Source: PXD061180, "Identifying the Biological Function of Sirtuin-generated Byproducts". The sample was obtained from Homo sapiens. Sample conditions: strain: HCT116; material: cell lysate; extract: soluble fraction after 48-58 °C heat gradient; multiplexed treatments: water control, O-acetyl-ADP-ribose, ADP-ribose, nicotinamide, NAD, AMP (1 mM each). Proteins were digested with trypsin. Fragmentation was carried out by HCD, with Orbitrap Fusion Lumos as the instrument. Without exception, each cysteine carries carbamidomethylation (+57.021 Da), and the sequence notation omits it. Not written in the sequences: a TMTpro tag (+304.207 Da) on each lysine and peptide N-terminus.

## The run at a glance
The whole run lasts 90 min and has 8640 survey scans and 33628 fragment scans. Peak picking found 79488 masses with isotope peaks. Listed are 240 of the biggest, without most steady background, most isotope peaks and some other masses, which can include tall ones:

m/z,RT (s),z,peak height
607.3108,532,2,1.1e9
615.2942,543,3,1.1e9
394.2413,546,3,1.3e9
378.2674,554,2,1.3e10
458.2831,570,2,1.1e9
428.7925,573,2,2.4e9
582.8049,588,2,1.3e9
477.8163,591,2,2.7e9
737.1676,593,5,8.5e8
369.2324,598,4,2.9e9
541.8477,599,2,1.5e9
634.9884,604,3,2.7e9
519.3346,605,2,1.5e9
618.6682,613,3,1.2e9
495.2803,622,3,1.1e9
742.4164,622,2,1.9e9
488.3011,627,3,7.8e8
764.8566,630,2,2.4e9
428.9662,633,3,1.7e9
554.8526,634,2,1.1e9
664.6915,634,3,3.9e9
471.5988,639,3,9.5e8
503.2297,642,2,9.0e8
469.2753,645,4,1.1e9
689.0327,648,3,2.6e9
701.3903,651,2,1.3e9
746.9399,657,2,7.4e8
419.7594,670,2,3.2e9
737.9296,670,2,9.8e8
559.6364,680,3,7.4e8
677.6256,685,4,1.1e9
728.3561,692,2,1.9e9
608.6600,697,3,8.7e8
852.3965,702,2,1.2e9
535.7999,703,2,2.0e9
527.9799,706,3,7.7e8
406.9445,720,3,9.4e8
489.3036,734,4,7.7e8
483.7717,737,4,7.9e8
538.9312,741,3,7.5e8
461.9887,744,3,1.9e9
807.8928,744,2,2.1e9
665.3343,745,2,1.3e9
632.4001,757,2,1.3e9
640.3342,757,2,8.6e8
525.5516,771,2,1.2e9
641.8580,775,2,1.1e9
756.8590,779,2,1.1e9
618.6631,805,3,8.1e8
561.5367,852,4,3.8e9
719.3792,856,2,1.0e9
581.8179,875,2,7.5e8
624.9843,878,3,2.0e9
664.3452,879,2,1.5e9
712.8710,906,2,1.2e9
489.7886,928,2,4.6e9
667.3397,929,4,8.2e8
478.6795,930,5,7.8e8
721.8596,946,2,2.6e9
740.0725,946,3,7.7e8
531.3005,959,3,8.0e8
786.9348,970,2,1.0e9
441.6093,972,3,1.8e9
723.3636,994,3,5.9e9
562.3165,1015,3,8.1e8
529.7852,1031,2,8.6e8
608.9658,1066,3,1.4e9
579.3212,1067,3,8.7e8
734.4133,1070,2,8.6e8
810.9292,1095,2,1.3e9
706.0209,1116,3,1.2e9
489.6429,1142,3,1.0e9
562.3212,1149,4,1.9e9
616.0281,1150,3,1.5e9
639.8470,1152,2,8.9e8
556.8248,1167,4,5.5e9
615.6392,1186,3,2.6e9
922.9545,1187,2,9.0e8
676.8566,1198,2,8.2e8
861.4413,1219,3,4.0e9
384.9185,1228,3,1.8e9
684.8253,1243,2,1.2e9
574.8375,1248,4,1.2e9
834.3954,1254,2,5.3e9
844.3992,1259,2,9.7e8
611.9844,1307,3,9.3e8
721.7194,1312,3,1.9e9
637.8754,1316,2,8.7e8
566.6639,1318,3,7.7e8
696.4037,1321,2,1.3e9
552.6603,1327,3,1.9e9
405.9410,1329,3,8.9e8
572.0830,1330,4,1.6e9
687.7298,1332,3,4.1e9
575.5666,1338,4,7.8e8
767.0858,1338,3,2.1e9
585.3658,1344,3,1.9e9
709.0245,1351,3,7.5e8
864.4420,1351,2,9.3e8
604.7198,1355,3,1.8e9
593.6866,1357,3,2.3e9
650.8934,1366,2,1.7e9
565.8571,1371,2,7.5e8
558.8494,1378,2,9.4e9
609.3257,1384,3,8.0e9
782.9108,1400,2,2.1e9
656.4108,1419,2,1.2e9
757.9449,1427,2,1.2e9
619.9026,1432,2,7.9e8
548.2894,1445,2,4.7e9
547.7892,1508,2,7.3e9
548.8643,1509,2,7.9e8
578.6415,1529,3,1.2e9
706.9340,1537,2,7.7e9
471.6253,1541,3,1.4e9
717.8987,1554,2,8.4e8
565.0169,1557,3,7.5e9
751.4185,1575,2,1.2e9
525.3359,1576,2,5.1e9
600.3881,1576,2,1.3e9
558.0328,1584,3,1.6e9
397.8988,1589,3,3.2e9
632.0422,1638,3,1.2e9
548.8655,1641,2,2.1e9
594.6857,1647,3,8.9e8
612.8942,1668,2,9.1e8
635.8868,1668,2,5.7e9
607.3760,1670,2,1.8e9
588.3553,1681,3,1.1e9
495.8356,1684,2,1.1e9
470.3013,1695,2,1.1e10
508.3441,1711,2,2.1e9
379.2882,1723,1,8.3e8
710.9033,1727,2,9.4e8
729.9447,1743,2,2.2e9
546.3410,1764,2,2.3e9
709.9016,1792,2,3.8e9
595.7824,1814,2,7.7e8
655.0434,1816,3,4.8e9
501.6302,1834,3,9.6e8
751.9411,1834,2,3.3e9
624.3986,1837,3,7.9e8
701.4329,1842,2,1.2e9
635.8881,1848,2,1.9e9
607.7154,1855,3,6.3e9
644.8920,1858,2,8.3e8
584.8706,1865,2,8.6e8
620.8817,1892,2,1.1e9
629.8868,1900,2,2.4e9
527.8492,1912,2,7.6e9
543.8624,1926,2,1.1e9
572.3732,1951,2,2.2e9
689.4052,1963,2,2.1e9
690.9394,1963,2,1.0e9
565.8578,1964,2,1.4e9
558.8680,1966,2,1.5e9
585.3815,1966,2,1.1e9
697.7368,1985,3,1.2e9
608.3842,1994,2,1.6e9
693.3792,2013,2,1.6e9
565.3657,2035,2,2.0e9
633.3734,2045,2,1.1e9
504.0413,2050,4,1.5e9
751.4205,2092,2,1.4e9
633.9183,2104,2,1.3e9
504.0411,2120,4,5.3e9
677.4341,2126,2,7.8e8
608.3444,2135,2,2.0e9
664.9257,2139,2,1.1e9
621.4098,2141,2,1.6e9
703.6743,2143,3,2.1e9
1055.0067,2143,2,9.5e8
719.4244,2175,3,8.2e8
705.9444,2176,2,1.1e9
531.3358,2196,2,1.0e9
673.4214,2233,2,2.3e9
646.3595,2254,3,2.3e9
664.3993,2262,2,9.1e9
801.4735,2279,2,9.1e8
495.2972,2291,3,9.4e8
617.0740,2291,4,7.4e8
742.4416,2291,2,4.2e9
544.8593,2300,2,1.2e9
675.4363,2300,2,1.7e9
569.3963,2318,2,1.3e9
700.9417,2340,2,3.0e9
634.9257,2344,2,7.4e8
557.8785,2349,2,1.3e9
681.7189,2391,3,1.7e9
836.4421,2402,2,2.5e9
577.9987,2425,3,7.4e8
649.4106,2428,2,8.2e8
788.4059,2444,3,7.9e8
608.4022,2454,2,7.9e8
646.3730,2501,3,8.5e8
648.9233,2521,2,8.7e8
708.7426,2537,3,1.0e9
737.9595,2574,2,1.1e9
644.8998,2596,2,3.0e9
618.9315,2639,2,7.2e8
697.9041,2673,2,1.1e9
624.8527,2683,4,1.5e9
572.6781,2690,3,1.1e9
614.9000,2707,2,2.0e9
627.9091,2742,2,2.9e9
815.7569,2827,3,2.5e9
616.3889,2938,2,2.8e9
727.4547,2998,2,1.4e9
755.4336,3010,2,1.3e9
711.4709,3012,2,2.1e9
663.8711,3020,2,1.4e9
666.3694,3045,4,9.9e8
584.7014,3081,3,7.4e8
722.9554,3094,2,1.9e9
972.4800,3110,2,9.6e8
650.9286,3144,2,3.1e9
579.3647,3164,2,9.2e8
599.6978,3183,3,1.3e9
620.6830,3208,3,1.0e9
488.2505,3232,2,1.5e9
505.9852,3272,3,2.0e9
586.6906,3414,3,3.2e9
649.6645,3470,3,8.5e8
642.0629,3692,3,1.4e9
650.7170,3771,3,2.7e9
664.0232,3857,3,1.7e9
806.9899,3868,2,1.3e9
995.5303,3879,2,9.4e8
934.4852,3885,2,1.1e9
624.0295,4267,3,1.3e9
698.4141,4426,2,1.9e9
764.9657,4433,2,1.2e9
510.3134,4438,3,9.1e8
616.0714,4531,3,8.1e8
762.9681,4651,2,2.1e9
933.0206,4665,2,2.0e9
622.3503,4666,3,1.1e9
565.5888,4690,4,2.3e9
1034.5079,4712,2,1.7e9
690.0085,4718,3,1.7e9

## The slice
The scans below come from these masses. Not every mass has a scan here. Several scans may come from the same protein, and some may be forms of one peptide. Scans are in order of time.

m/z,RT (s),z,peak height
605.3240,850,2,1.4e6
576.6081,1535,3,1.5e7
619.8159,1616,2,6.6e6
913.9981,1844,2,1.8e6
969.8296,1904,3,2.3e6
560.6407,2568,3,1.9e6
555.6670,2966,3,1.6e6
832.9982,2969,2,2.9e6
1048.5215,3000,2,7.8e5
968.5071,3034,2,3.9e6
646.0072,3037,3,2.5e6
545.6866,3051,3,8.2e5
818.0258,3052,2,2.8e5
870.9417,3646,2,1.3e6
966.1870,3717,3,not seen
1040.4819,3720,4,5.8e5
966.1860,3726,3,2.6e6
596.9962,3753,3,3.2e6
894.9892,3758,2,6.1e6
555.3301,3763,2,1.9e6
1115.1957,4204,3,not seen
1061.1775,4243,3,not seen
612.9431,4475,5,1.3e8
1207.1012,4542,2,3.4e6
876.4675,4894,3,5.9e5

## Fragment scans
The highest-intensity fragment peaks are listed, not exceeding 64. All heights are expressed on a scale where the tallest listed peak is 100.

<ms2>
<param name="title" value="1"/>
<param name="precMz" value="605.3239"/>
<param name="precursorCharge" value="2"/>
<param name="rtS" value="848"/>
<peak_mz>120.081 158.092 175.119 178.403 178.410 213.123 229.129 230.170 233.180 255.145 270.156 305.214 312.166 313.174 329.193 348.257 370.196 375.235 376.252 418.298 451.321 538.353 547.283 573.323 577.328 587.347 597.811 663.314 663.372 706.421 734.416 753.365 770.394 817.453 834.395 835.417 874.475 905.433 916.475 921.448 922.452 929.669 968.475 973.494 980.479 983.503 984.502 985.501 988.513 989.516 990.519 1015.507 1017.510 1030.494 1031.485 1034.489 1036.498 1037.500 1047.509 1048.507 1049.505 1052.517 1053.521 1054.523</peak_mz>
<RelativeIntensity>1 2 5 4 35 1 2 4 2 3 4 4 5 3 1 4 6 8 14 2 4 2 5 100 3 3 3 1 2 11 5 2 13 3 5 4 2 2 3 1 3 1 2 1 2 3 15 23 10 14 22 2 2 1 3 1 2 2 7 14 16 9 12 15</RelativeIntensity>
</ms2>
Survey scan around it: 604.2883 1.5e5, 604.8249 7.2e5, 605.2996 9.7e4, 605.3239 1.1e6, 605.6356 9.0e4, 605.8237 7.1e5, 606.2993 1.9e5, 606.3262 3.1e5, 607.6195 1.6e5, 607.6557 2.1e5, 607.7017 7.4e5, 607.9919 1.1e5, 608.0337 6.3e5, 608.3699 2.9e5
Assignment: APGGFM[Oxidation]GPR
Reliability: 0.90
Source protein: Connector enhancer of kinase suppressor of ras 1 (CNKSR1, Q969H4)
Annotated peaks: 120.08 -> imm(F), 158.09 -> y1-NH3, 175.12 -> y1, 255.15 -> y2-NH3, 305.21 -> cleaved tag, 312.17 -> y3-NH3, 329.19 -> y3, 348.26 -> a1, 376.25 -> b1, 573.32 -> parent-CH4SO(2+), 587.35 -> b4, 706.42 -> a5, 734.42 -> b5, 770.39 -> y8-CH4SO, 817.45 -> b6-CH4SO, 834.40 -> y8, 874.48 -> b7-CH4SO, 1017.51 -> b8-H2O

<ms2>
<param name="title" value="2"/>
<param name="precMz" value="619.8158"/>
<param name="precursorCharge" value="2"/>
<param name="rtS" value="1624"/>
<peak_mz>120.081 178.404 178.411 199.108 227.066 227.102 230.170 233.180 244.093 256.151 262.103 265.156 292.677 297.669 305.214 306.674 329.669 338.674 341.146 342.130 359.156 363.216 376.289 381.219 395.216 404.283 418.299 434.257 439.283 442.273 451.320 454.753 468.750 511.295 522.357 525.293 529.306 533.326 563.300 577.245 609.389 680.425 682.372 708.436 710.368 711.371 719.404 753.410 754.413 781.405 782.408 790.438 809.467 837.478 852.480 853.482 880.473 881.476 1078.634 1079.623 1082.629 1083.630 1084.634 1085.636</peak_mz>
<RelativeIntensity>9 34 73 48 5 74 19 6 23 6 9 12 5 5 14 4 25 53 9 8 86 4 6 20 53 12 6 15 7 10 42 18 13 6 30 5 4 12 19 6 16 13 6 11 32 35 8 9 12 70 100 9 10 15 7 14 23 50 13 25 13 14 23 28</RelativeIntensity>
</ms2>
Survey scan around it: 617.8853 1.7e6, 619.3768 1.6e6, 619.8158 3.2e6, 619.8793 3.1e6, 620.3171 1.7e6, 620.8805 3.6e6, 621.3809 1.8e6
Assignment: EEFAVPEN
Reliability: 0.99
Source protein: Ubiquilin-1 (UBQLN1, Q9UMX0) (or a close relative)
Annotated peaks: 120.08 -> imm(F), 244.09 -> y2-H2O, 262.10 -> y2, 305.21 -> cleaved tag, 341.15 -> y3-H2O, 342.13 -> y3-NH3, 359.16 -> y3, 434.26 -> b1, 563.30 -> b2, 682.37 -> a3, 710.37 -> b3, 753.41 -> a4, 781.41 -> b4, 852.48 -> a5, 880.47 -> b5

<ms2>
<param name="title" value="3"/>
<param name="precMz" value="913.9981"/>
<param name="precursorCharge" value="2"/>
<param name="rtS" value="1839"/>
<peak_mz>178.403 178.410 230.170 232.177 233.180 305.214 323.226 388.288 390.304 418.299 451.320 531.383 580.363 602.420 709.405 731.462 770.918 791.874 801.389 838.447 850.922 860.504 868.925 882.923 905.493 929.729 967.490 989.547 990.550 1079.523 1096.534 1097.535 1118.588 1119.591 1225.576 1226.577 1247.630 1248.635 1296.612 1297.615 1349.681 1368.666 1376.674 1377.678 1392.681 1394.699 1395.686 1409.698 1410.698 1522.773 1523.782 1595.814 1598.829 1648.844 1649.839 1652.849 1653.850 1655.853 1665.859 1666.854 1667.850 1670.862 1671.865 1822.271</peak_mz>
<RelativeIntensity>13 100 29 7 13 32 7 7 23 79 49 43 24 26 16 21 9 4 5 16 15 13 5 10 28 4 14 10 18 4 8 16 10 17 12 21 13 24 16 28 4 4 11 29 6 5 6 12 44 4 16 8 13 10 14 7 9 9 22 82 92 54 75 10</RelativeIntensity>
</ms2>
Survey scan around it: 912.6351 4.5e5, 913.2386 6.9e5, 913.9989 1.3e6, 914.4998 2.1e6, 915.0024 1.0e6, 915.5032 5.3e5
Assignment: LLAEEEEEEK
Reliability: 0.99
Source protein: E3 ubiquitin-protein ligase RNF168 (RNF168, Q8IYW5)
Annotated peaks: 305.21 -> cleaved tag, 390.30 -> a1, 418.30 -> b1, 451.32 -> y1, 531.38 -> b2, 580.36 -> y2, 602.42 -> b3, 709.41 -> y3, 731.46 -> b4, 838.45 -> y4, 860.50 -> b5, 967.49 -> y5, 989.55 -> b6, 1096.53 -> y6, 1118.59 -> b7, 1225.58 -> y7, 1247.63 -> b8, 1296.61 -> y8, 1376.67 -> b9, 1392.68 -> y9-NH3, 1409.70 -> y9

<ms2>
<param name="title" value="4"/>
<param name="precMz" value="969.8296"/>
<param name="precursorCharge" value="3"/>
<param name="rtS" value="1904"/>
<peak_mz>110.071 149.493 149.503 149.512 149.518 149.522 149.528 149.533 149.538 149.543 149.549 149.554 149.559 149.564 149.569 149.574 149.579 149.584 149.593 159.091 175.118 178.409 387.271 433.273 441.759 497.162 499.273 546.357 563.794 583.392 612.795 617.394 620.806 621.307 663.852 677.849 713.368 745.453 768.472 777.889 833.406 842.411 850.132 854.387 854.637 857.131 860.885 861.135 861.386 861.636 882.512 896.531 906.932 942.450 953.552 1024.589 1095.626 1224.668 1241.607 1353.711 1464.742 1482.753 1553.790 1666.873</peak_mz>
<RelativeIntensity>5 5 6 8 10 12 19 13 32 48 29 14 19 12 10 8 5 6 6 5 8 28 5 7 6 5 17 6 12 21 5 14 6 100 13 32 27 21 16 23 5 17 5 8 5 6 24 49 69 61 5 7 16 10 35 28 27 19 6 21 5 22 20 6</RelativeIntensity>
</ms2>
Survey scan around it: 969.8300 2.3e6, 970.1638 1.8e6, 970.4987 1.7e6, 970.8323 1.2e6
Assignment: QLAQHDEDLAEEEAAGQGQPVLVR
Reliability: 0.99
Source protein: MAP kinase-interacting serine/threonine-protein kinase 2 (MKNK2, Q9HBH9)
Annotated peaks: 110.07 -> imm(H), 175.12 -> y1, 387.27 -> y3, 433.27 -> b1, 441.76 -> b5(2+), 497.16 -> int. HDED, 499.27 -> b6(2+), 546.36 -> b2, 563.79 -> b7(2+), 583.39 -> y5, 612.80 -> b8-NH3(2+), 617.39 -> b3, 621.31 -> b8(2+), 677.85 -> b9(2+), 713.37 -> b10(2+), 745.45 -> b4, 768.47 -> y7, 777.89 -> b11(2+), 833.41 -> b12-H2O(2+), 842.41 -> b12(2+), 882.51 -> b5, 896.53 -> y8, 906.93 -> b13(2+), 942.45 -> b14(2+), 953.55 -> y9, 1024.59 -> y10, 1095.63 -> y11, 1224.67 -> y12, 1241.61 -> b8, 1353.71 -> y13, 1464.74 -> y14-H2O, 1482.75 -> y14, 1553.79 -> y15, 1666.87 -> y16

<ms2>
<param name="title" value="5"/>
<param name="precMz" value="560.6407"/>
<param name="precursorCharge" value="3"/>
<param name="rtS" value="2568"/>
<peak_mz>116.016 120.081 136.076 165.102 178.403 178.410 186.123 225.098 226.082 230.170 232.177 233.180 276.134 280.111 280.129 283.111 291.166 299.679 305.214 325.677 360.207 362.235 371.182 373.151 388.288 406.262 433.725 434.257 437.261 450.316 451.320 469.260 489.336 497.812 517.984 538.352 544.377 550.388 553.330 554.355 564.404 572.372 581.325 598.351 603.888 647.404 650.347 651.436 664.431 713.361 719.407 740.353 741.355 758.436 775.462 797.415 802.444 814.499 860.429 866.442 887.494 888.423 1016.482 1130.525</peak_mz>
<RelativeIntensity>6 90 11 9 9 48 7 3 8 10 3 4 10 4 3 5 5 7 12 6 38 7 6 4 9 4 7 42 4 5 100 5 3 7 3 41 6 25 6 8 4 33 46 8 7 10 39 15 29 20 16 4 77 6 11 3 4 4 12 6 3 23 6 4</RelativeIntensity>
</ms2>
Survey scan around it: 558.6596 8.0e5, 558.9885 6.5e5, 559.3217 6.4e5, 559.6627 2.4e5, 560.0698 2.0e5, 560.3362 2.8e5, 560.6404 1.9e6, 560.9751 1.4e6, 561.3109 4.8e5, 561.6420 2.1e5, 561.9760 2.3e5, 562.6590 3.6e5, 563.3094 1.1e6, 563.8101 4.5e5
Assignment: EFCFQNVK
Reliability: 0.99
Source protein: Type II inositol 1,4,5-trisphosphate 5-phosphatase (INPP5B, P32019)
Annotated peaks: 120.08 -> imm(F), 276.13 -> int. FQ, 305.21 -> cleaved tag, 406.26 -> a1, 434.26 -> b1, 451.32 -> y1, 550.39 -> y2, 553.33 -> a2, 581.33 -> b2, 647.40 -> y3-NH3, 664.43 -> y3, 713.36 -> a3, 741.36 -> b3, 775.46 -> y4-NH3, 860.43 -> a4, 888.42 -> b4, 1016.48 -> b5, 1130.53 -> b6

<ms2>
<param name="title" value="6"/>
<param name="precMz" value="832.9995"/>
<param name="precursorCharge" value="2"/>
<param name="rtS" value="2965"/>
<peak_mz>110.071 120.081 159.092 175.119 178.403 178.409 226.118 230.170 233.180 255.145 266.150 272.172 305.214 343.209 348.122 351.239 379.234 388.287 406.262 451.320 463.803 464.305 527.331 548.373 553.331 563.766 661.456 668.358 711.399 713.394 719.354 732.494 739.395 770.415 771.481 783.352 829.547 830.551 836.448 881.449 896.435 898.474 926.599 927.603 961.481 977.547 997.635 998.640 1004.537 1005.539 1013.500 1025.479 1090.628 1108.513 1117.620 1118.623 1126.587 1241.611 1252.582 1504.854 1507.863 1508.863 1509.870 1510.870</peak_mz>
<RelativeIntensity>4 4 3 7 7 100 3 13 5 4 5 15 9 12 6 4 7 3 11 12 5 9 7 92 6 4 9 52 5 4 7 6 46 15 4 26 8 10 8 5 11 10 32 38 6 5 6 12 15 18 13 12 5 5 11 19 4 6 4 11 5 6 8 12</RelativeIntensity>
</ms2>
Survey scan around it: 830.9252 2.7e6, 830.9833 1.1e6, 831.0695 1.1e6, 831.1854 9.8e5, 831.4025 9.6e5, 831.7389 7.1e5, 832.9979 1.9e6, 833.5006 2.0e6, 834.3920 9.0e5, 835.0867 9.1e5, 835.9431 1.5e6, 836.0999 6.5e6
Assignment: TFDAPPALPK
Reliability: 0.99
Source protein: Securin (PTTG1, O95997)
Annotated peaks: 120.08 -> imm(F), 266.15 -> int. APP, 305.21 -> cleaved tag, 379.23 -> int. PPAL, 406.26 -> b1, 451.32 -> y1, 463.80 -> y6(2+), 548.37 -> y2, 553.33 -> b2, 661.46 -> y3, 668.36 -> b3, 711.40 -> a4, 732.49 -> y4, 739.40 -> b4, 829.55 -> y5, 836.45 -> b5, 926.60 -> y6, 927.60 -> y6 13C, 997.64 -> y7, 1004.54 -> b7, 1005.54 -> b7 13C, 1117.62 -> b8
Looks chimeric with: M[Oxidation]DTDLETMDLDQGGEALAPR/3 at m/z 833.39, with 175.12 -> y1, 272.17 -> y2, 343.21 -> y3, 527.33 -> y5, 713.39 -> y7, 770.42 -> y8, 783.35 -> b4, 896.44 -> b5, 898.47 -> y9, 1013.50 -> y10, 1025.48 -> b6, 1126.59 -> y11, 1241.61 -> y12

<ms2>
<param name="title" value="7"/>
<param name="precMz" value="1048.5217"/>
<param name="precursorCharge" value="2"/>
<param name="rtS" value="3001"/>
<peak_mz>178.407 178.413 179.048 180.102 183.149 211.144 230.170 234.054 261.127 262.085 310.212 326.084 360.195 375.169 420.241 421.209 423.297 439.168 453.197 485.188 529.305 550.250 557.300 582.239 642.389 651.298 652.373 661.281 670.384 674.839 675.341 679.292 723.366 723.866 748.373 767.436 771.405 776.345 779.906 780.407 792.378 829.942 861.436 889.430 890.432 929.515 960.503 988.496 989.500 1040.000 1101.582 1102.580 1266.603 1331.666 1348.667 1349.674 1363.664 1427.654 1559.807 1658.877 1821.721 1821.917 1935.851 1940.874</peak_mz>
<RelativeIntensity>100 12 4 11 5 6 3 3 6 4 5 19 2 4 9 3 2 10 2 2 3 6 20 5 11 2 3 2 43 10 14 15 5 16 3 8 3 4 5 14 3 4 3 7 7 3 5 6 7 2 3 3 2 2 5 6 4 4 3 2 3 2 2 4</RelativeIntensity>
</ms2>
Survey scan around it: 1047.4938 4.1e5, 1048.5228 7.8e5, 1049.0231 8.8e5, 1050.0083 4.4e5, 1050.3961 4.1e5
Assignment: DHLPPPEEEPLVLM[Oxidation]C
Reliability: 0.99
Source protein: NADH-cytochrome b5 reductase 3 (CYB5R3, P00387)
Annotated peaks: 179.05 -> y1, 262.09 -> y2-CH4SO, 310.21 -> int. PLV, 326.08 -> y2, 360.20 -> int. VLM[Oxidation], 375.17 -> y3-CH4SO, 420.24 -> b1, 421.21 -> int. PPPE, 423.30 -> int. PLVL, 439.17 -> y3, 453.20 -> int. PPEE, 485.19 -> int. PEEE, 529.31 -> a2, 550.25 -> int. PPPEE, 557.30 -> b2, 582.24 -> int. PPEEE, 642.39 -> a3, 652.37 -> b3-H2O, 670.38 -> b3, 674.84 -> b9(2+), 675.34 -> b9(2+) 13C, 679.29 -> int. PPPEEE, 723.37 -> b10(2+), 748.37 -> y6, 767.44 -> b4, 779.91 -> b11(2+), 1040.00 -> parent-NH3(2+), 1348.67 -> b9, 1349.67 -> b9 13C

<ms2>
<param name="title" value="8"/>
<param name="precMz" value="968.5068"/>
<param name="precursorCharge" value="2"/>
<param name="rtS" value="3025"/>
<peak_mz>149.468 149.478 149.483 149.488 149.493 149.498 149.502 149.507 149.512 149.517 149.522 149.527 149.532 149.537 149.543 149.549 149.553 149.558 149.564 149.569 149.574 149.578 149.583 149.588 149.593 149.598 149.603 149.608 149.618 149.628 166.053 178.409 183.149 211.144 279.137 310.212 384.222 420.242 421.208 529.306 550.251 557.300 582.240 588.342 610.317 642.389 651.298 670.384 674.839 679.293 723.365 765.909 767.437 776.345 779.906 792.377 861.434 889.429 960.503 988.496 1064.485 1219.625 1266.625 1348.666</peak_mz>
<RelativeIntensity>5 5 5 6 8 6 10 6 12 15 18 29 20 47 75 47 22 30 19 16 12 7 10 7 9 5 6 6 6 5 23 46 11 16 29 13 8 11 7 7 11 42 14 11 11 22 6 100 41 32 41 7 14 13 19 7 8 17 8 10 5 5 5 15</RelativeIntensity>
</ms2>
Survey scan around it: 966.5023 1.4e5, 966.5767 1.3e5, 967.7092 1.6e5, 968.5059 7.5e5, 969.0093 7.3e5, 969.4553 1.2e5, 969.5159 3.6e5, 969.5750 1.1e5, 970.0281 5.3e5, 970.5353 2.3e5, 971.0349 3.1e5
Compared with scan 7, the neutral mass is about 160.03 Da lighter. Recurring here: scan 7's b1, b2, b3, b4, b9, b9(2+), b10(2+) and b11(2+). Shifted by that mass: that scan's y2 to 166.05 (y1 here), y3 to 279.14 (y2 here), y6 to 588.34 (y5 here).
Assignment: DHLPPPEEEPLVLM[Oxidation]
Reliability: 0.99
Source protein: NADH-cytochrome b5 reductase 3 (CYB5R3, P00387)
Annotated peaks: 166.05 -> y1, 279.14 -> y2, 310.21 -> int. PLV, 420.24 -> b1, 421.21 -> int. PPPE, 529.31 -> a2, 550.25 -> int. PPPEE, 557.30 -> b2, 582.24 -> int. PPEEE, 588.34 -> y5, 610.32 -> b8(2+), 642.39 -> a3, 670.38 -> b3, 674.84 -> b9(2+), 679.29 -> int. PPPEEE, 723.37 -> b10(2+), 767.44 -> b4, 779.91 -> b11(2+), 1219.63 -> b8, 1266.63 -> y11, 1348.67 -> b9

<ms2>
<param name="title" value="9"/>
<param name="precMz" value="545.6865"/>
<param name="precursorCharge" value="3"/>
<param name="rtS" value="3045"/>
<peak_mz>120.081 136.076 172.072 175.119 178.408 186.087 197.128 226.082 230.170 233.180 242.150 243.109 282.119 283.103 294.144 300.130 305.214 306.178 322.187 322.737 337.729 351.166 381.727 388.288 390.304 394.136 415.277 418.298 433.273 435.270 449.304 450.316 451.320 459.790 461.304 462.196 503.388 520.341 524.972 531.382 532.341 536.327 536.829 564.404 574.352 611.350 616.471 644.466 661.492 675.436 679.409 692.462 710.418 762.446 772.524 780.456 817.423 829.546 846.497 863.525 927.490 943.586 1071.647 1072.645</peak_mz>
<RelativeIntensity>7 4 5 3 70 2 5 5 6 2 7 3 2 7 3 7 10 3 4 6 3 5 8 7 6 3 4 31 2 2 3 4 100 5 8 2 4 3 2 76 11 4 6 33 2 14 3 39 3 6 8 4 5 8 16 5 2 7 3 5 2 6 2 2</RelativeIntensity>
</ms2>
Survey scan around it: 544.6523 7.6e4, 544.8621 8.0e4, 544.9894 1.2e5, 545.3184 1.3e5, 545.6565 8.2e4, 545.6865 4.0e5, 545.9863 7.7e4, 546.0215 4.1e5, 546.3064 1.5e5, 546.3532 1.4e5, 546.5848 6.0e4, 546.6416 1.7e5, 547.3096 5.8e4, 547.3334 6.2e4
Assignment: LILQGNQIK
Reliability: 0.99
Source protein: Leucine-rich repeats and immunoglobulin-like domains protein 2 (LRIG2, O94898)
Annotated peaks: 172.07 -> int. GN, 186.09 -> int. QG, 242.15 -> int. LQ, 243.11 -> int. NQ, 300.13 -> int. QGN, 305.21 -> cleaved tag, 390.30 -> a1, 418.30 -> b1, 451.32 -> y1, 503.39 -> a2, 531.38 -> b2, 564.40 -> y2, 616.47 -> a3, 644.47 -> b3, 675.44 -> y3-NH3, 692.46 -> y3, 772.52 -> b4, 829.55 -> b5, 846.50 -> y5-NH3, 863.53 -> y5, 943.59 -> b6, 1071.65 -> b7, 1072.65 -> b7 13C

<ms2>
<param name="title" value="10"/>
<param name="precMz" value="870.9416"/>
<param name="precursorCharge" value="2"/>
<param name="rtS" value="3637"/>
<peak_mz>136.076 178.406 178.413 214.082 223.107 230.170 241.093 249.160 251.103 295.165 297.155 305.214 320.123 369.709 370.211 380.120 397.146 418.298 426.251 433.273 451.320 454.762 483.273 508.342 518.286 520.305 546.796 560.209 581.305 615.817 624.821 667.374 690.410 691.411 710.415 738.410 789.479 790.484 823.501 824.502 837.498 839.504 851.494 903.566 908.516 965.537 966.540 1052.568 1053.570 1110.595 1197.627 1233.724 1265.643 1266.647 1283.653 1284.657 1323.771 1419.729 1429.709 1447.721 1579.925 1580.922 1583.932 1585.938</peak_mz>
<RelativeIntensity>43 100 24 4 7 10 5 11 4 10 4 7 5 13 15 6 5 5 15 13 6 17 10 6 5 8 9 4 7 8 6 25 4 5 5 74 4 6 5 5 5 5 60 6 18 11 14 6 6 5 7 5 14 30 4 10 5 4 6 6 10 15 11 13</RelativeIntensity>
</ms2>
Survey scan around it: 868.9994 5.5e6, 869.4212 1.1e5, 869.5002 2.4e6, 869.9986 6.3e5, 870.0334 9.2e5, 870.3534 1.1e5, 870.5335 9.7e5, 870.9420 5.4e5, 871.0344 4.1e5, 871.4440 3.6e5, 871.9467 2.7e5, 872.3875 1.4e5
Assignment: QSFAIGGSGSSYIY
Reliability: 0.99
Source protein: Proteasome subunit beta type-6 (PSMB6, P28072)
Annotated peaks: 136.08 -> imm(Y), 223.11 -> int. SY-CO, 251.10 -> int. SY, 295.17 -> y2, 305.21 -> cleaved tag, 433.27 -> b1, 520.31 -> b2, 667.37 -> b3, 710.42 -> a4, 738.41 -> b4, 823.50 -> a5, 851.49 -> b5, 908.52 -> b6, 965.54 -> b7, 966.54 -> b7 13C, 1052.57 -> b8, 1053.57 -> b8 13C, 1265.64 -> b11-H2O, 1283.65 -> b11

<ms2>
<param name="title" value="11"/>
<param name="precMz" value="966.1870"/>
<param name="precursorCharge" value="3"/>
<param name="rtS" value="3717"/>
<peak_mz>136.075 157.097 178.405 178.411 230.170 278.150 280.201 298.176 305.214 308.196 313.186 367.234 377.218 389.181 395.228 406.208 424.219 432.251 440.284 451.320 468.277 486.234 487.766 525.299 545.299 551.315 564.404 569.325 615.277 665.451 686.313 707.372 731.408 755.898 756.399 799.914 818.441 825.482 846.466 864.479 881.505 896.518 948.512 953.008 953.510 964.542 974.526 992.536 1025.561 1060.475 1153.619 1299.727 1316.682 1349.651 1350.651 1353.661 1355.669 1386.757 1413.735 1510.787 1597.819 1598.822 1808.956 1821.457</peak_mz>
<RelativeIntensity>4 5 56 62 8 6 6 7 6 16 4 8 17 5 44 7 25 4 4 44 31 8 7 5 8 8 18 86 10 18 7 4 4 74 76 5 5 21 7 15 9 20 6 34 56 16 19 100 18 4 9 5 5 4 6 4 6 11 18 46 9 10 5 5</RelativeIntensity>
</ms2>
Assignment: YTPPTQPPISPPYQEACTLK
Reliability: 0.99
Source protein: tRNA (cytidine(32)/guanosine(34)-2'-O)-methyltransferase (FTSJ1, Q9UET6)
Annotated peaks: 136.08 -> imm(Y), 298.18 -> int. PIS, 305.21 -> cleaved tag, 308.20 -> int. PPI, 389.18 -> int. PYQ, 395.23 -> int. PPIS, 424.22 -> int. PPTQ, 440.28 -> a1, 451.32 -> y1, 468.28 -> b1, 486.23 -> int. PPYQ, 551.32 -> b2-H2O, 564.40 -> y2, 569.33 -> b2, 615.28 -> int. PPYQE, 665.45 -> y3, 686.31 -> int. PPYQEA, 707.37 -> y9(2+), 755.90 -> y10(2+), 756.40 -> y10(2+) 13C, 825.48 -> y4, 846.47 -> b5-H2O, 864.48 -> b5, 896.52 -> y5, 953.01 -> y14(2+), 953.51 -> y14(2+) 13C, 964.54 -> a6, 974.53 -> b6-H2O, 992.54 -> b6, 1025.56 -> y6, 1153.62 -> y7, 1299.73 -> b9, 1316.68 -> y8, 1386.76 -> b10, 1413.74 -> y9, 1510.79 -> y10, 1597.82 -> y11, 1598.82 -> y11 13C

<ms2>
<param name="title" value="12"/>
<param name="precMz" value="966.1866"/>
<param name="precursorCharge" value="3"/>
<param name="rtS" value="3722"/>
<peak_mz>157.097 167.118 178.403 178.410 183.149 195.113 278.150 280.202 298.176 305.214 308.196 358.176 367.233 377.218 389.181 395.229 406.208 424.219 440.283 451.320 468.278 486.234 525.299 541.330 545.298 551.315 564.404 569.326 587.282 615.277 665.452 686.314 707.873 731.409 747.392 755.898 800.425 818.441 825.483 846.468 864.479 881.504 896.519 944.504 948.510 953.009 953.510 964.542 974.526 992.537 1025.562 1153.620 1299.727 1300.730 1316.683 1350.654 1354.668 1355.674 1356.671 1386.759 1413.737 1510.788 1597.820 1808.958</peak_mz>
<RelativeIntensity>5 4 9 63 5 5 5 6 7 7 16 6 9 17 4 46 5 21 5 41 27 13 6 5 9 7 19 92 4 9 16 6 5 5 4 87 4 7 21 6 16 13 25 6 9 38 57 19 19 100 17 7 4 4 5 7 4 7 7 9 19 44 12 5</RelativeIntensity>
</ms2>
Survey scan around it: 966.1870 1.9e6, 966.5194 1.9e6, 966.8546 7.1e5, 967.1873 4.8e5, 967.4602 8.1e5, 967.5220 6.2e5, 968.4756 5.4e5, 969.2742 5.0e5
The same precursor as scan 11 and at about the same time. Recurring here: that scan's y6, y7, y8, y9, y10, y10(2+), y11 and y14(2+).
Assignment: YTPPTQPPISPPYQEACTLK
Reliability: 0.99
Source protein: tRNA (cytidine(32)/guanosine(34)-2'-O)-methyltransferase (FTSJ1, Q9UET6)
Annotated peaks: 167.12 -> int. PP-CO, 195.11 -> int. PP, 298.18 -> int. PIS, 305.21 -> cleaved tag, 308.20 -> int. PPI, 358.18 -> int. PPY, 389.18 -> int. PYQ, 395.23 -> int. PPIS, 424.22 -> int. PPTQ, 440.28 -> a1, 451.32 -> y1, 468.28 -> b1, 486.23 -> int. PPYQ, 541.33 -> a2, 551.32 -> b2-H2O, 564.40 -> y2, 569.33 -> b2, 615.28 -> int. PPYQE, 665.45 -> y3, 686.31 -> int. PPYQEA, 747.39 -> y10-NH3(2+), 755.90 -> y10(2+), 825.48 -> y4, 846.47 -> b5-H2O, 864.48 -> b5, 896.52 -> y5, 944.50 -> y14-NH3(2+), 953.01 -> y14(2+), 953.51 -> y14(2+) 13C, 964.54 -> a6, 974.53 -> b6-H2O, 992.54 -> b6, 1025.56 -> y6, 1153.62 -> y7, 1299.73 -> b9, 1300.73 -> b9 13C, 1316.68 -> y8, 1386.76 -> b10, 1413.74 -> y9, 1510.79 -> y10, 1597.82 -> y11

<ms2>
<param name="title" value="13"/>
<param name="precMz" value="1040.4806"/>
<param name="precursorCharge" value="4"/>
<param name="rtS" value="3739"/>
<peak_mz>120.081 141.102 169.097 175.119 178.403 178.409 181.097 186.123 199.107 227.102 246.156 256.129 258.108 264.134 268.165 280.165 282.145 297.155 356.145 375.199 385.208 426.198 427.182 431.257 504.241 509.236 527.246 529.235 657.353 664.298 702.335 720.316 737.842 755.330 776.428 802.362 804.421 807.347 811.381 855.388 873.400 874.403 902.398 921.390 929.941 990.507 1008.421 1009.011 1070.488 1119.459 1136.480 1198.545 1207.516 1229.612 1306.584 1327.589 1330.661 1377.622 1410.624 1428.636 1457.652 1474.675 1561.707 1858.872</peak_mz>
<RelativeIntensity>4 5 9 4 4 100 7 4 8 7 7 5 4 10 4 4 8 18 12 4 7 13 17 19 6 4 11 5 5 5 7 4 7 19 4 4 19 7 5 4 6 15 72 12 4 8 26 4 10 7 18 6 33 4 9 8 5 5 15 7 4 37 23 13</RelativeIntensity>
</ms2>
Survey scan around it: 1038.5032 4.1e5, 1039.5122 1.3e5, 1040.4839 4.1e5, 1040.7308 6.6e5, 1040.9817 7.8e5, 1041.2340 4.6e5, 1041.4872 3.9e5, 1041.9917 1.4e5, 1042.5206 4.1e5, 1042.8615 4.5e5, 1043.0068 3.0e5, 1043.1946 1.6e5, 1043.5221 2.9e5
Assignment: GS[Phospho]PEFPAQETPTTFPEEAPTVSPAVAQSNSSEEEAR
Reliability: 0.98
Source protein: Protein PRRC2B (PRRC2B, Q5JSZ5)
Annotated peaks: 120.08 -> imm(F), 141.10 -> int. PA-CO, 169.10 -> int. PA, 175.12 -> y1, 181.10 -> int. TP-H2O, 199.11 -> int. TP, 227.10 -> int. PE, 246.16 -> y2, 256.13 -> int. SPA, 258.11 -> int. QE, 268.17 -> int. PAV, 297.16 -> int. PAQ, 356.15 -> int. PEE, 375.20 -> y3, 385.21 -> int. PTVS, 426.20 -> int. PAQE, 427.18 -> int. PEEA, 431.26 -> b2-H3PO4, 504.24 -> y4, 527.25 -> int. PAQET, 529.24 -> b2, 657.35 -> b4-H3PO4, 720.32 -> y6, 737.84 -> y14(2+), 755.33 -> b4, 804.42 -> b5-H3PO4, 807.35 -> y7, 874.40 -> a5, 902.40 -> b5, 921.39 -> y8, 929.94 -> y18(2+), 1008.42 -> y9, 1070.49 -> b7, 1119.46 -> y10-NH3, 1136.48 -> y10, 1198.55 -> b8, 1207.52 -> y11, 1229.61 -> b9-H3PO4, 1306.58 -> y12, 1327.59 -> b9, 1330.66 -> b10-H3PO4, 1377.62 -> y13, 1410.62 -> b10-H2O, 1428.64 -> b10, 1457.65 -> y14-NH3, 1474.68 -> y14, 1561.71 -> y15, 1858.87 -> y18

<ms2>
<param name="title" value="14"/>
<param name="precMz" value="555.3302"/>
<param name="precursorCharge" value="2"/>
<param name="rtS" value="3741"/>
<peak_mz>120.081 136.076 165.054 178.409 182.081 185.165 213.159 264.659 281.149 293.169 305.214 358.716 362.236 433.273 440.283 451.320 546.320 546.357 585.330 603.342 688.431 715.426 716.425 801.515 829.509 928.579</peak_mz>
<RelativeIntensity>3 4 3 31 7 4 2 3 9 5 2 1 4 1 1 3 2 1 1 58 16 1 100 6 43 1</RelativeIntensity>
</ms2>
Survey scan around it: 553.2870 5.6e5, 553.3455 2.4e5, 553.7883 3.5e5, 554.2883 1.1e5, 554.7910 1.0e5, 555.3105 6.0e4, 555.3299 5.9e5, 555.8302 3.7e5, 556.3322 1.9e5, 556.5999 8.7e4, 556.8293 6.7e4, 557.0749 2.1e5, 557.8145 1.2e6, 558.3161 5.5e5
Assignment: GPSGLLVY
Reliability: 0.99
Source protein: NADH-cytochrome b5 reductase 3 (CYB5R3, P00387)
Annotated peaks: 136.08 -> imm(Y), 182.08 -> y1, 185.17 -> int. LV-CO, 213.16 -> int. LV, 281.15 -> y2, 305.21 -> cleaved tag, 362.24 -> b1, 546.32 -> b3, 585.33 -> b4-H2O, 603.34 -> b4, 688.43 -> a5, 716.43 -> b5, 801.52 -> a6, 829.51 -> b6, 928.58 -> b7

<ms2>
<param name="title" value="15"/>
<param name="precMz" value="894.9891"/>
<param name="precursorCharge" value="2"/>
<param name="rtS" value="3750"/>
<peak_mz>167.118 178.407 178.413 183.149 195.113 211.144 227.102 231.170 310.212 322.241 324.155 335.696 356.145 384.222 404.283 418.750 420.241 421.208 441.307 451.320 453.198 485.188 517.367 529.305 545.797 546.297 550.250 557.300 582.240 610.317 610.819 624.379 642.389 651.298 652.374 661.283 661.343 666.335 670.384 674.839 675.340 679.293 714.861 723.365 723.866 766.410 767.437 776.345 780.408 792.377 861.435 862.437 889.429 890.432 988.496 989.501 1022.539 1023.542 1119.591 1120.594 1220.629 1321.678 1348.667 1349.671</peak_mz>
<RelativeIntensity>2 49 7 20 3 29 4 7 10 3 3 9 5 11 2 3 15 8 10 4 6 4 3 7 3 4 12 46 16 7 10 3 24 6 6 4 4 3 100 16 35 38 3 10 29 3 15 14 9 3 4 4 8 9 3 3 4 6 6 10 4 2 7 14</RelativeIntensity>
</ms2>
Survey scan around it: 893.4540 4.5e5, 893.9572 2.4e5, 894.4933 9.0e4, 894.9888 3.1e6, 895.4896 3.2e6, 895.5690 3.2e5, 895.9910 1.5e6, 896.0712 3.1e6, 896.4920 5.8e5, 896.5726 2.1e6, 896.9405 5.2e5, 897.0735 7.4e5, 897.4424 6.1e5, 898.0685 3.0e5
Compared with scan 8, the neutral mass is about 147.04 Da lighter. The peaks in common include that scan's b1, b2, b3, b4, b8(2+), b9, b9(2+) and b10(2+). Moved by the same mass: that scan's y5 to 441.31 (y4 here), y11 to 1119.59 (y10 here).
Assignment: DHLPPPEEEPLVL
Reliability: 0.99
Source protein: NADH-cytochrome b5 reductase 3 (CYB5R3, P00387)
Annotated peaks: 231.17 -> y2, 310.21 -> int. PLV, 324.16 -> int. PPE, 356.15 -> int. PEE, 420.24 -> b1, 421.21 -> int. PPPE, 441.31 -> y4, 453.20 -> int. PPEE, 485.19 -> int. PEEE, 529.31 -> a2, 545.80 -> b7(2+), 550.25 -> int. PPPEE, 557.30 -> b2, 582.24 -> int. PPEEE, 610.32 -> b8(2+), 610.82 -> b8(2+) 13C, 642.39 -> a3, 652.37 -> b3-H2O, 670.38 -> b3, 674.84 -> b9(2+), 679.29 -> int. PPPEEE, 723.37 -> b10(2+), 767.44 -> b4, 1022.54 -> y9, 1119.59 -> y10, 1348.67 -> b9

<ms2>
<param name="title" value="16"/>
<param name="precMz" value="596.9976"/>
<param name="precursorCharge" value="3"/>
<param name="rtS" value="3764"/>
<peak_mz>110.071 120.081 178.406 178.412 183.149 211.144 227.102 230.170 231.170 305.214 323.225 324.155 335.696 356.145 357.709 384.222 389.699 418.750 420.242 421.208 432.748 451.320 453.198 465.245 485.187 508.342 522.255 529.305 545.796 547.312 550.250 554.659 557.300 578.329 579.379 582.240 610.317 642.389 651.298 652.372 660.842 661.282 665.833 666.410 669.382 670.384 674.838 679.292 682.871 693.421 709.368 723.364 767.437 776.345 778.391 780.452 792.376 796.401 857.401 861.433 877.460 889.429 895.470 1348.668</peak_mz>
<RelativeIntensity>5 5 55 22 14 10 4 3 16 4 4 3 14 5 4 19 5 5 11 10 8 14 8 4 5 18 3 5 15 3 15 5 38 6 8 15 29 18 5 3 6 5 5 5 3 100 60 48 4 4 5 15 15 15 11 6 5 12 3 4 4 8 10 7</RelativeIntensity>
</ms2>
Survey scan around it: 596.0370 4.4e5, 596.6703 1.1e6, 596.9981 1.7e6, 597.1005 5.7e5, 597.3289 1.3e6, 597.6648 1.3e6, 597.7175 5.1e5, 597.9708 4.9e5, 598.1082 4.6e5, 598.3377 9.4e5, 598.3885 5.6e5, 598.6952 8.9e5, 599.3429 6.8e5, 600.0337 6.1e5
The same neutral mass as scan 15, at another charge and at about the same time. The peaks in common include scan 15's b3, b4, b7(2+), b8(2+), b9, b9(2+), b10(2+) and y2.
Assignment: DHLPPPEEEPLVL
Reliability: 0.99
Source protein: NADH-cytochrome b5 reductase 3 (CYB5R3, P00387)
Annotated peaks: 110.07 -> imm(H), 183.15 -> int. LP-CO, 211.14 -> int. LP, 227.10 -> int. PE, 231.17 -> y2, 305.21 -> cleaved tag, 324.16 -> int. PPE, 335.70 -> b3(2+), 356.15 -> int. PEE, 384.22 -> b4(2+), 420.24 -> b1, 421.21 -> int. PPPE, 432.75 -> b5(2+), 453.20 -> int. PPEE, 485.19 -> int. PEEE, 529.31 -> a2, 545.80 -> b7(2+), 550.25 -> int. PPPEE, 557.30 -> b2, 582.24 -> int. PPEEE, 610.32 -> b8(2+), 642.39 -> a3, 652.37 -> b3-H2O, 665.83 -> b9-H2O(2+), 670.38 -> b3, 674.84 -> b9(2+), 679.29 -> int. PPPEEE, 723.36 -> b10(2+), 767.44 -> b4, 1348.67 -> b9

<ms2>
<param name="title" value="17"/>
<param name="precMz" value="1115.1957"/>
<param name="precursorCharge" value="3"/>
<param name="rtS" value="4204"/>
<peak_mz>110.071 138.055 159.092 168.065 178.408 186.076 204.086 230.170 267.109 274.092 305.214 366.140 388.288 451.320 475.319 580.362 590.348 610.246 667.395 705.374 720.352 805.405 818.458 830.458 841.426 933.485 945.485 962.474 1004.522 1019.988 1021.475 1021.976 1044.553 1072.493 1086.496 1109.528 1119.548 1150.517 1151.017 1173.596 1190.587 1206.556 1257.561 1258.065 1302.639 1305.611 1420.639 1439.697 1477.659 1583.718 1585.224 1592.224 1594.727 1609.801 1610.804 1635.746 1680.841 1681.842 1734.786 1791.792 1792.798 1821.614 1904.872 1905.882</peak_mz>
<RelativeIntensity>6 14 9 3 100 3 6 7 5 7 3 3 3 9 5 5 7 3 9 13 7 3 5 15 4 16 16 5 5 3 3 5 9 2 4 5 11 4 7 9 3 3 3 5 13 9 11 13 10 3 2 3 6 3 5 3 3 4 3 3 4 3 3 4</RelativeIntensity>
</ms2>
Assignment: GLDDLDADADDGWAGLHEEVDYSEK
Reliability: 0.99
Source protein: Protein PRRC2B (PRRC2B, Q5JSZ5)
Annotated peaks: 110.07 -> imm(H), 159.09 -> imm(W), 267.11 -> int. HE, 305.21 -> cleaved tag, 451.32 -> y1, 475.32 -> b2, 580.36 -> y2, 590.35 -> b3, 667.40 -> y3, 705.37 -> b4, 720.35 -> y9(2+), 805.41 -> y11(2+), 818.46 -> b5, 830.46 -> y4, 933.49 -> b6, 945.49 -> y5, 962.47 -> y14(2+), 1004.52 -> b7, 1019.99 -> y15(2+), 1021.48 -> b17(2+), 1021.98 -> b17(2+) 13C, 1044.55 -> y6, 1109.53 -> parent-NH3(3+), 1119.55 -> b8, 1150.52 -> b19(2+), 1151.02 -> b19(2+) 13C, 1173.60 -> y7, 1190.59 -> b9, 1257.56 -> b21(2+), 1258.07 -> b21(2+) 13C, 1302.64 -> y8, 1305.61 -> b10, 1420.64 -> b11, 1439.70 -> y9, 1477.66 -> b12, 1609.80 -> y11, 1610.80 -> y11 13C, 1680.84 -> y12, 1681.84 -> y12 13C, 1734.79 -> b14, 1791.79 -> b15, 1792.80 -> b15 13C, 1904.87 -> b16, 1905.88 -> b16 13C

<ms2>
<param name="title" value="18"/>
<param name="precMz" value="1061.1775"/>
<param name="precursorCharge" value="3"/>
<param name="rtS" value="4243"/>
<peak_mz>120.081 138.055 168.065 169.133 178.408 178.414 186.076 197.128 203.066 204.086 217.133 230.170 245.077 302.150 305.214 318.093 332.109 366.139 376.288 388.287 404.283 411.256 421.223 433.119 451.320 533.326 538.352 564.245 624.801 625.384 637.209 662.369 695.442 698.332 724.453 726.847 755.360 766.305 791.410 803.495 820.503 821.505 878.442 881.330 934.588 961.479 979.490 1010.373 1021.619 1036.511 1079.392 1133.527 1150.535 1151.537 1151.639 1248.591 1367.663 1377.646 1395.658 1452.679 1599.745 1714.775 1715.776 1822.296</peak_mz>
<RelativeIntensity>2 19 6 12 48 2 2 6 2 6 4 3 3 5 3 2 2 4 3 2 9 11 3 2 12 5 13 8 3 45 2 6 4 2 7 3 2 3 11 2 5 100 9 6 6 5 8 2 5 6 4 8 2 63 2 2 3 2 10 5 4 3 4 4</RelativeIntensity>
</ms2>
Assignment: VEEESTGDPFGFDSDDESLPVSSK
Reliability: 0.99
Source protein: Wings apart-like protein homolog (WAPL, Q7Z5K2)
Annotated peaks: 120.08 -> imm(F), 169.13 -> int. PV-CO, 197.13 -> int. PV, 203.07 -> int. DS, 245.08 -> int. DE, 302.15 -> int. PFG, 305.21 -> cleaved tag, 318.09 -> int. DSD, 332.11 -> int. DES, 376.29 -> a1, 404.28 -> b1, 411.26 -> y5(2+), 433.12 -> int. DSDD, 451.32 -> y1, 533.33 -> b2, 538.35 -> y2, 564.25 -> int. PFGFD, 625.38 -> y3, 662.37 -> b3, 724.45 -> y4, 791.41 -> b4, 803.50 -> y5-H2O, 821.51 -> y5, 878.44 -> b5, 934.59 -> y6, 961.48 -> b6-H2O, 979.49 -> b6, 1021.62 -> y7, 1036.51 -> b7, 1133.53 -> b8-H2O, 1151.54 -> b8, 1248.59 -> b9, 1367.66 -> a10, 1377.65 -> b10-H2O, 1395.66 -> b10, 1452.68 -> b11, 1599.75 -> b12, 1714.78 -> b13, 1715.78 -> b13 13C

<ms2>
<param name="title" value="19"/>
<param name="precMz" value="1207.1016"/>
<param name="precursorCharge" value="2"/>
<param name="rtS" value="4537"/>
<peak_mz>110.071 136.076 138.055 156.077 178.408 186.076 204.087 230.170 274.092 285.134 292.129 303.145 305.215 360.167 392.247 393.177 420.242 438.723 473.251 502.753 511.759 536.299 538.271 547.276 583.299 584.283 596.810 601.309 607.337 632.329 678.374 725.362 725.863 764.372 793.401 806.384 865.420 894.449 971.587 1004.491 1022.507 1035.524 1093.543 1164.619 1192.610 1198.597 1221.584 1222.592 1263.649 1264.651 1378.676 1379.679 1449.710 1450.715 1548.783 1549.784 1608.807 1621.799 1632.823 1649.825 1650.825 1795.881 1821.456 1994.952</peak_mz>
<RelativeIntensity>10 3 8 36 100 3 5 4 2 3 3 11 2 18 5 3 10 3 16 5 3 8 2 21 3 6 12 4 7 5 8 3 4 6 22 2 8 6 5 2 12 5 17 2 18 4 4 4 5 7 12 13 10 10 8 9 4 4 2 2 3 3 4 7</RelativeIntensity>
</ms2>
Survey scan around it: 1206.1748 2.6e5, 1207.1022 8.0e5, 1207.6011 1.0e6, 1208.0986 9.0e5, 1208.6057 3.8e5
Assignment: SGSAADTQAVADAVTYQLGFH
Reliability: 0.99
Source protein: Proteasome subunit beta type-6 (PSMB6, P28072)
Annotated peaks: 110.07 -> imm(H), 136.08 -> imm(Y), 156.08 -> y1, 285.13 -> y2-H2O, 292.13 -> int. YQ, 303.15 -> y2, 305.22 -> cleaved tag, 360.17 -> y3, 392.25 -> b1, 393.18 -> int. TYQ, 473.25 -> y4, 536.30 -> b3, 584.28 -> y5-NH3, 601.31 -> y5, 607.34 -> b4, 678.37 -> b5, 764.37 -> y6, 793.40 -> b6, 865.42 -> y7, 894.45 -> b7, 1004.49 -> b8-H2O, 1022.51 -> b8, 1035.52 -> y9, 1093.54 -> b9, 1164.62 -> a10, 1192.61 -> b10, 1198.60 -> parent-NH3(2+), 1221.58 -> y11, 1222.59 -> y11 13C, 1263.65 -> b11, 1264.65 -> b11 13C, 1378.68 -> b12, 1379.68 -> b12 13C, 1449.71 -> b13, 1450.72 -> b13 13C, 1548.78 -> b14, 1549.78 -> b14 13C, 1649.83 -> b15, 1650.83 -> b15 13C, 1795.88 -> b16-NH3

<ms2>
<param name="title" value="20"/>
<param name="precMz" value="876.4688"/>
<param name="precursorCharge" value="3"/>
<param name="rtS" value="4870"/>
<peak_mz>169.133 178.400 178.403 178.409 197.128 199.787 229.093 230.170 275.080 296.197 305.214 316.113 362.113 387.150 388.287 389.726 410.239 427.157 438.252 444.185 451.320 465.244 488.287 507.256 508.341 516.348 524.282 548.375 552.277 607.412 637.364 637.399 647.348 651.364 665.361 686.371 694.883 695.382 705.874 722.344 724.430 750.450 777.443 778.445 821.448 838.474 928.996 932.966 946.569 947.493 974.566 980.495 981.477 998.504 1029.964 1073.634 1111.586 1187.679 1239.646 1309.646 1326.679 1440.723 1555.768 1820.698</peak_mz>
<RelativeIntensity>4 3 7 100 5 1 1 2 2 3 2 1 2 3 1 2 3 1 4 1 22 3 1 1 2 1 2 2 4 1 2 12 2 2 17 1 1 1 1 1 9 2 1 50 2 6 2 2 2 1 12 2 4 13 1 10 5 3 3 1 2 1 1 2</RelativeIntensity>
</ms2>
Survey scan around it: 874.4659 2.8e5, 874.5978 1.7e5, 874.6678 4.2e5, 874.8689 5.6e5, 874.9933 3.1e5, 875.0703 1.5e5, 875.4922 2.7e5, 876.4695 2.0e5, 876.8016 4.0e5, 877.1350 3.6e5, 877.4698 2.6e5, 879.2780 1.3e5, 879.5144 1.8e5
Assignment: CSLLPVVNNSGAICNSWK
Reliability: 0.99
Source protein: Mediator of RNA polymerase II transcription subunit 23 (MED23, Q9ULK4)
Annotated peaks: 169.13 -> int. PV-CO, 197.13 -> int. PV, 229.09 -> int. NN, 275.08 -> int. CN, 296.20 -> int. PVV, 305.21 -> cleaved tag, 362.11 -> int. CNS, 410.24 -> int. PVVN, 451.32 -> y1, 465.24 -> b1, 524.28 -> a2, 552.28 -> b2, 637.36 -> a3, 637.40 -> y2, 647.35 -> b3-H2O, 665.36 -> b3, 724.43 -> y3, 750.45 -> a4, 778.45 -> b4, 821.45 -> y4-NH3, 838.47 -> y4, 946.57 -> a6, 974.57 -> b6, 980.50 -> y5-H2O, 981.48 -> y5-NH3, 998.50 -> y5, 1073.63 -> b7, 1111.59 -> y6, 1187.68 -> b8, 1239.65 -> y8, 1309.65 -> y9-NH3, 1326.68 -> y9, 1440.72 -> y10

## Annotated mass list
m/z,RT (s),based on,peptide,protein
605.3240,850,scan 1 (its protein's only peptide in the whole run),APGGFM[Oxidation]GPR,CNKSR1 (rests on one peptide)
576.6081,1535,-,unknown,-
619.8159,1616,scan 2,EEFAVPEN,UBQLN1 (or a close relative)
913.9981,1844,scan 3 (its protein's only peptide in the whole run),LLAEEEEEEK,RNF168 (rests on one peptide)
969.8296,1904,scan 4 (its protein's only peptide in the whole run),QLAQHDEDLAEEEAAGQGQPVLVR,MKNK2 (rests on one peptide)
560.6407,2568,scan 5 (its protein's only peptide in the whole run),EFCFQNVK,INPP5B (rests on one peptide)
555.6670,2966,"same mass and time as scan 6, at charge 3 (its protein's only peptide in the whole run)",TFDAPPALPK,PTTG1 (rests on one peptide)
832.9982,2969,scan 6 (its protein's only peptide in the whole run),TFDAPPALPK,PTTG1 (rests on one peptide)
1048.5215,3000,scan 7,DHLPPPEEEPLVLM[Oxidation]C,CYB5R3
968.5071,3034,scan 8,DHLPPPEEEPLVLM[Oxidation],CYB5R3
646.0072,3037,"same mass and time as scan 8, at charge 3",DHLPPPEEEPLVLM[Oxidation],CYB5R3
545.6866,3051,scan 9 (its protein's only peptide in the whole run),LILQGNQIK,LRIG2 (rests on one peptide)
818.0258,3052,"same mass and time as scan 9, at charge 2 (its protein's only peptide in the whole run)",LILQGNQIK,LRIG2 (rests on one peptide)
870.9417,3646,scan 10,QSFAIGGSGSSYIY,PSMB6
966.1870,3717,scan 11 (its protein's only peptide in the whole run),YTPPTQPPISPPYQEACTLK,FTSJ1 (rests on one peptide)
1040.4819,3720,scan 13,GS[Phospho]PEFPAQETPTTFPEEAPTVSPAVAQSNSSEEEAR,PRRC2B
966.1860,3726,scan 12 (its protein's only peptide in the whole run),YTPPTQPPISPPYQEACTLK,FTSJ1 (rests on one peptide)
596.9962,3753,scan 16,DHLPPPEEEPLVL,CYB5R3
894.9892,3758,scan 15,DHLPPPEEEPLVL,CYB5R3
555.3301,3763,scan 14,GPSGLLVY,CYB5R3
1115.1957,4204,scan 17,GLDDLDADADDGWAGLHEEVDYSEK,PRRC2B
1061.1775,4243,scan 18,VEEESTGDPFGFDSDDESLPVSSK,WAPL
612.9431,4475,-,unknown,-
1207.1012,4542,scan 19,SGSAADTQAVADAVTYQLGFH,PSMB6
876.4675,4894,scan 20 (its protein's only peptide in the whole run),CSLLPVVNNSGAICNSWK,MED23 (rests on one peptide)

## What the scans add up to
- Scans 7, 8, 14, 15 and 16: 4 peptides of NADH-cytochrome b5 reductase 3 (CYB5R3, P00387). These scans cover residues 144-151 and 260-274 of its 301 residues.
- Scans 10 and 19: 2 peptides of Proteasome subunit beta type-6 (PSMB6, P28072). These scans cover residues 80-100 and 157-170 of its 239 residues.
- Scans 13 and 17: 2 peptides of Protein PRRC2B (PRRC2B, Q5JSZ5). These scans cover residues 360-384 and 574-609 of its 2229 residues.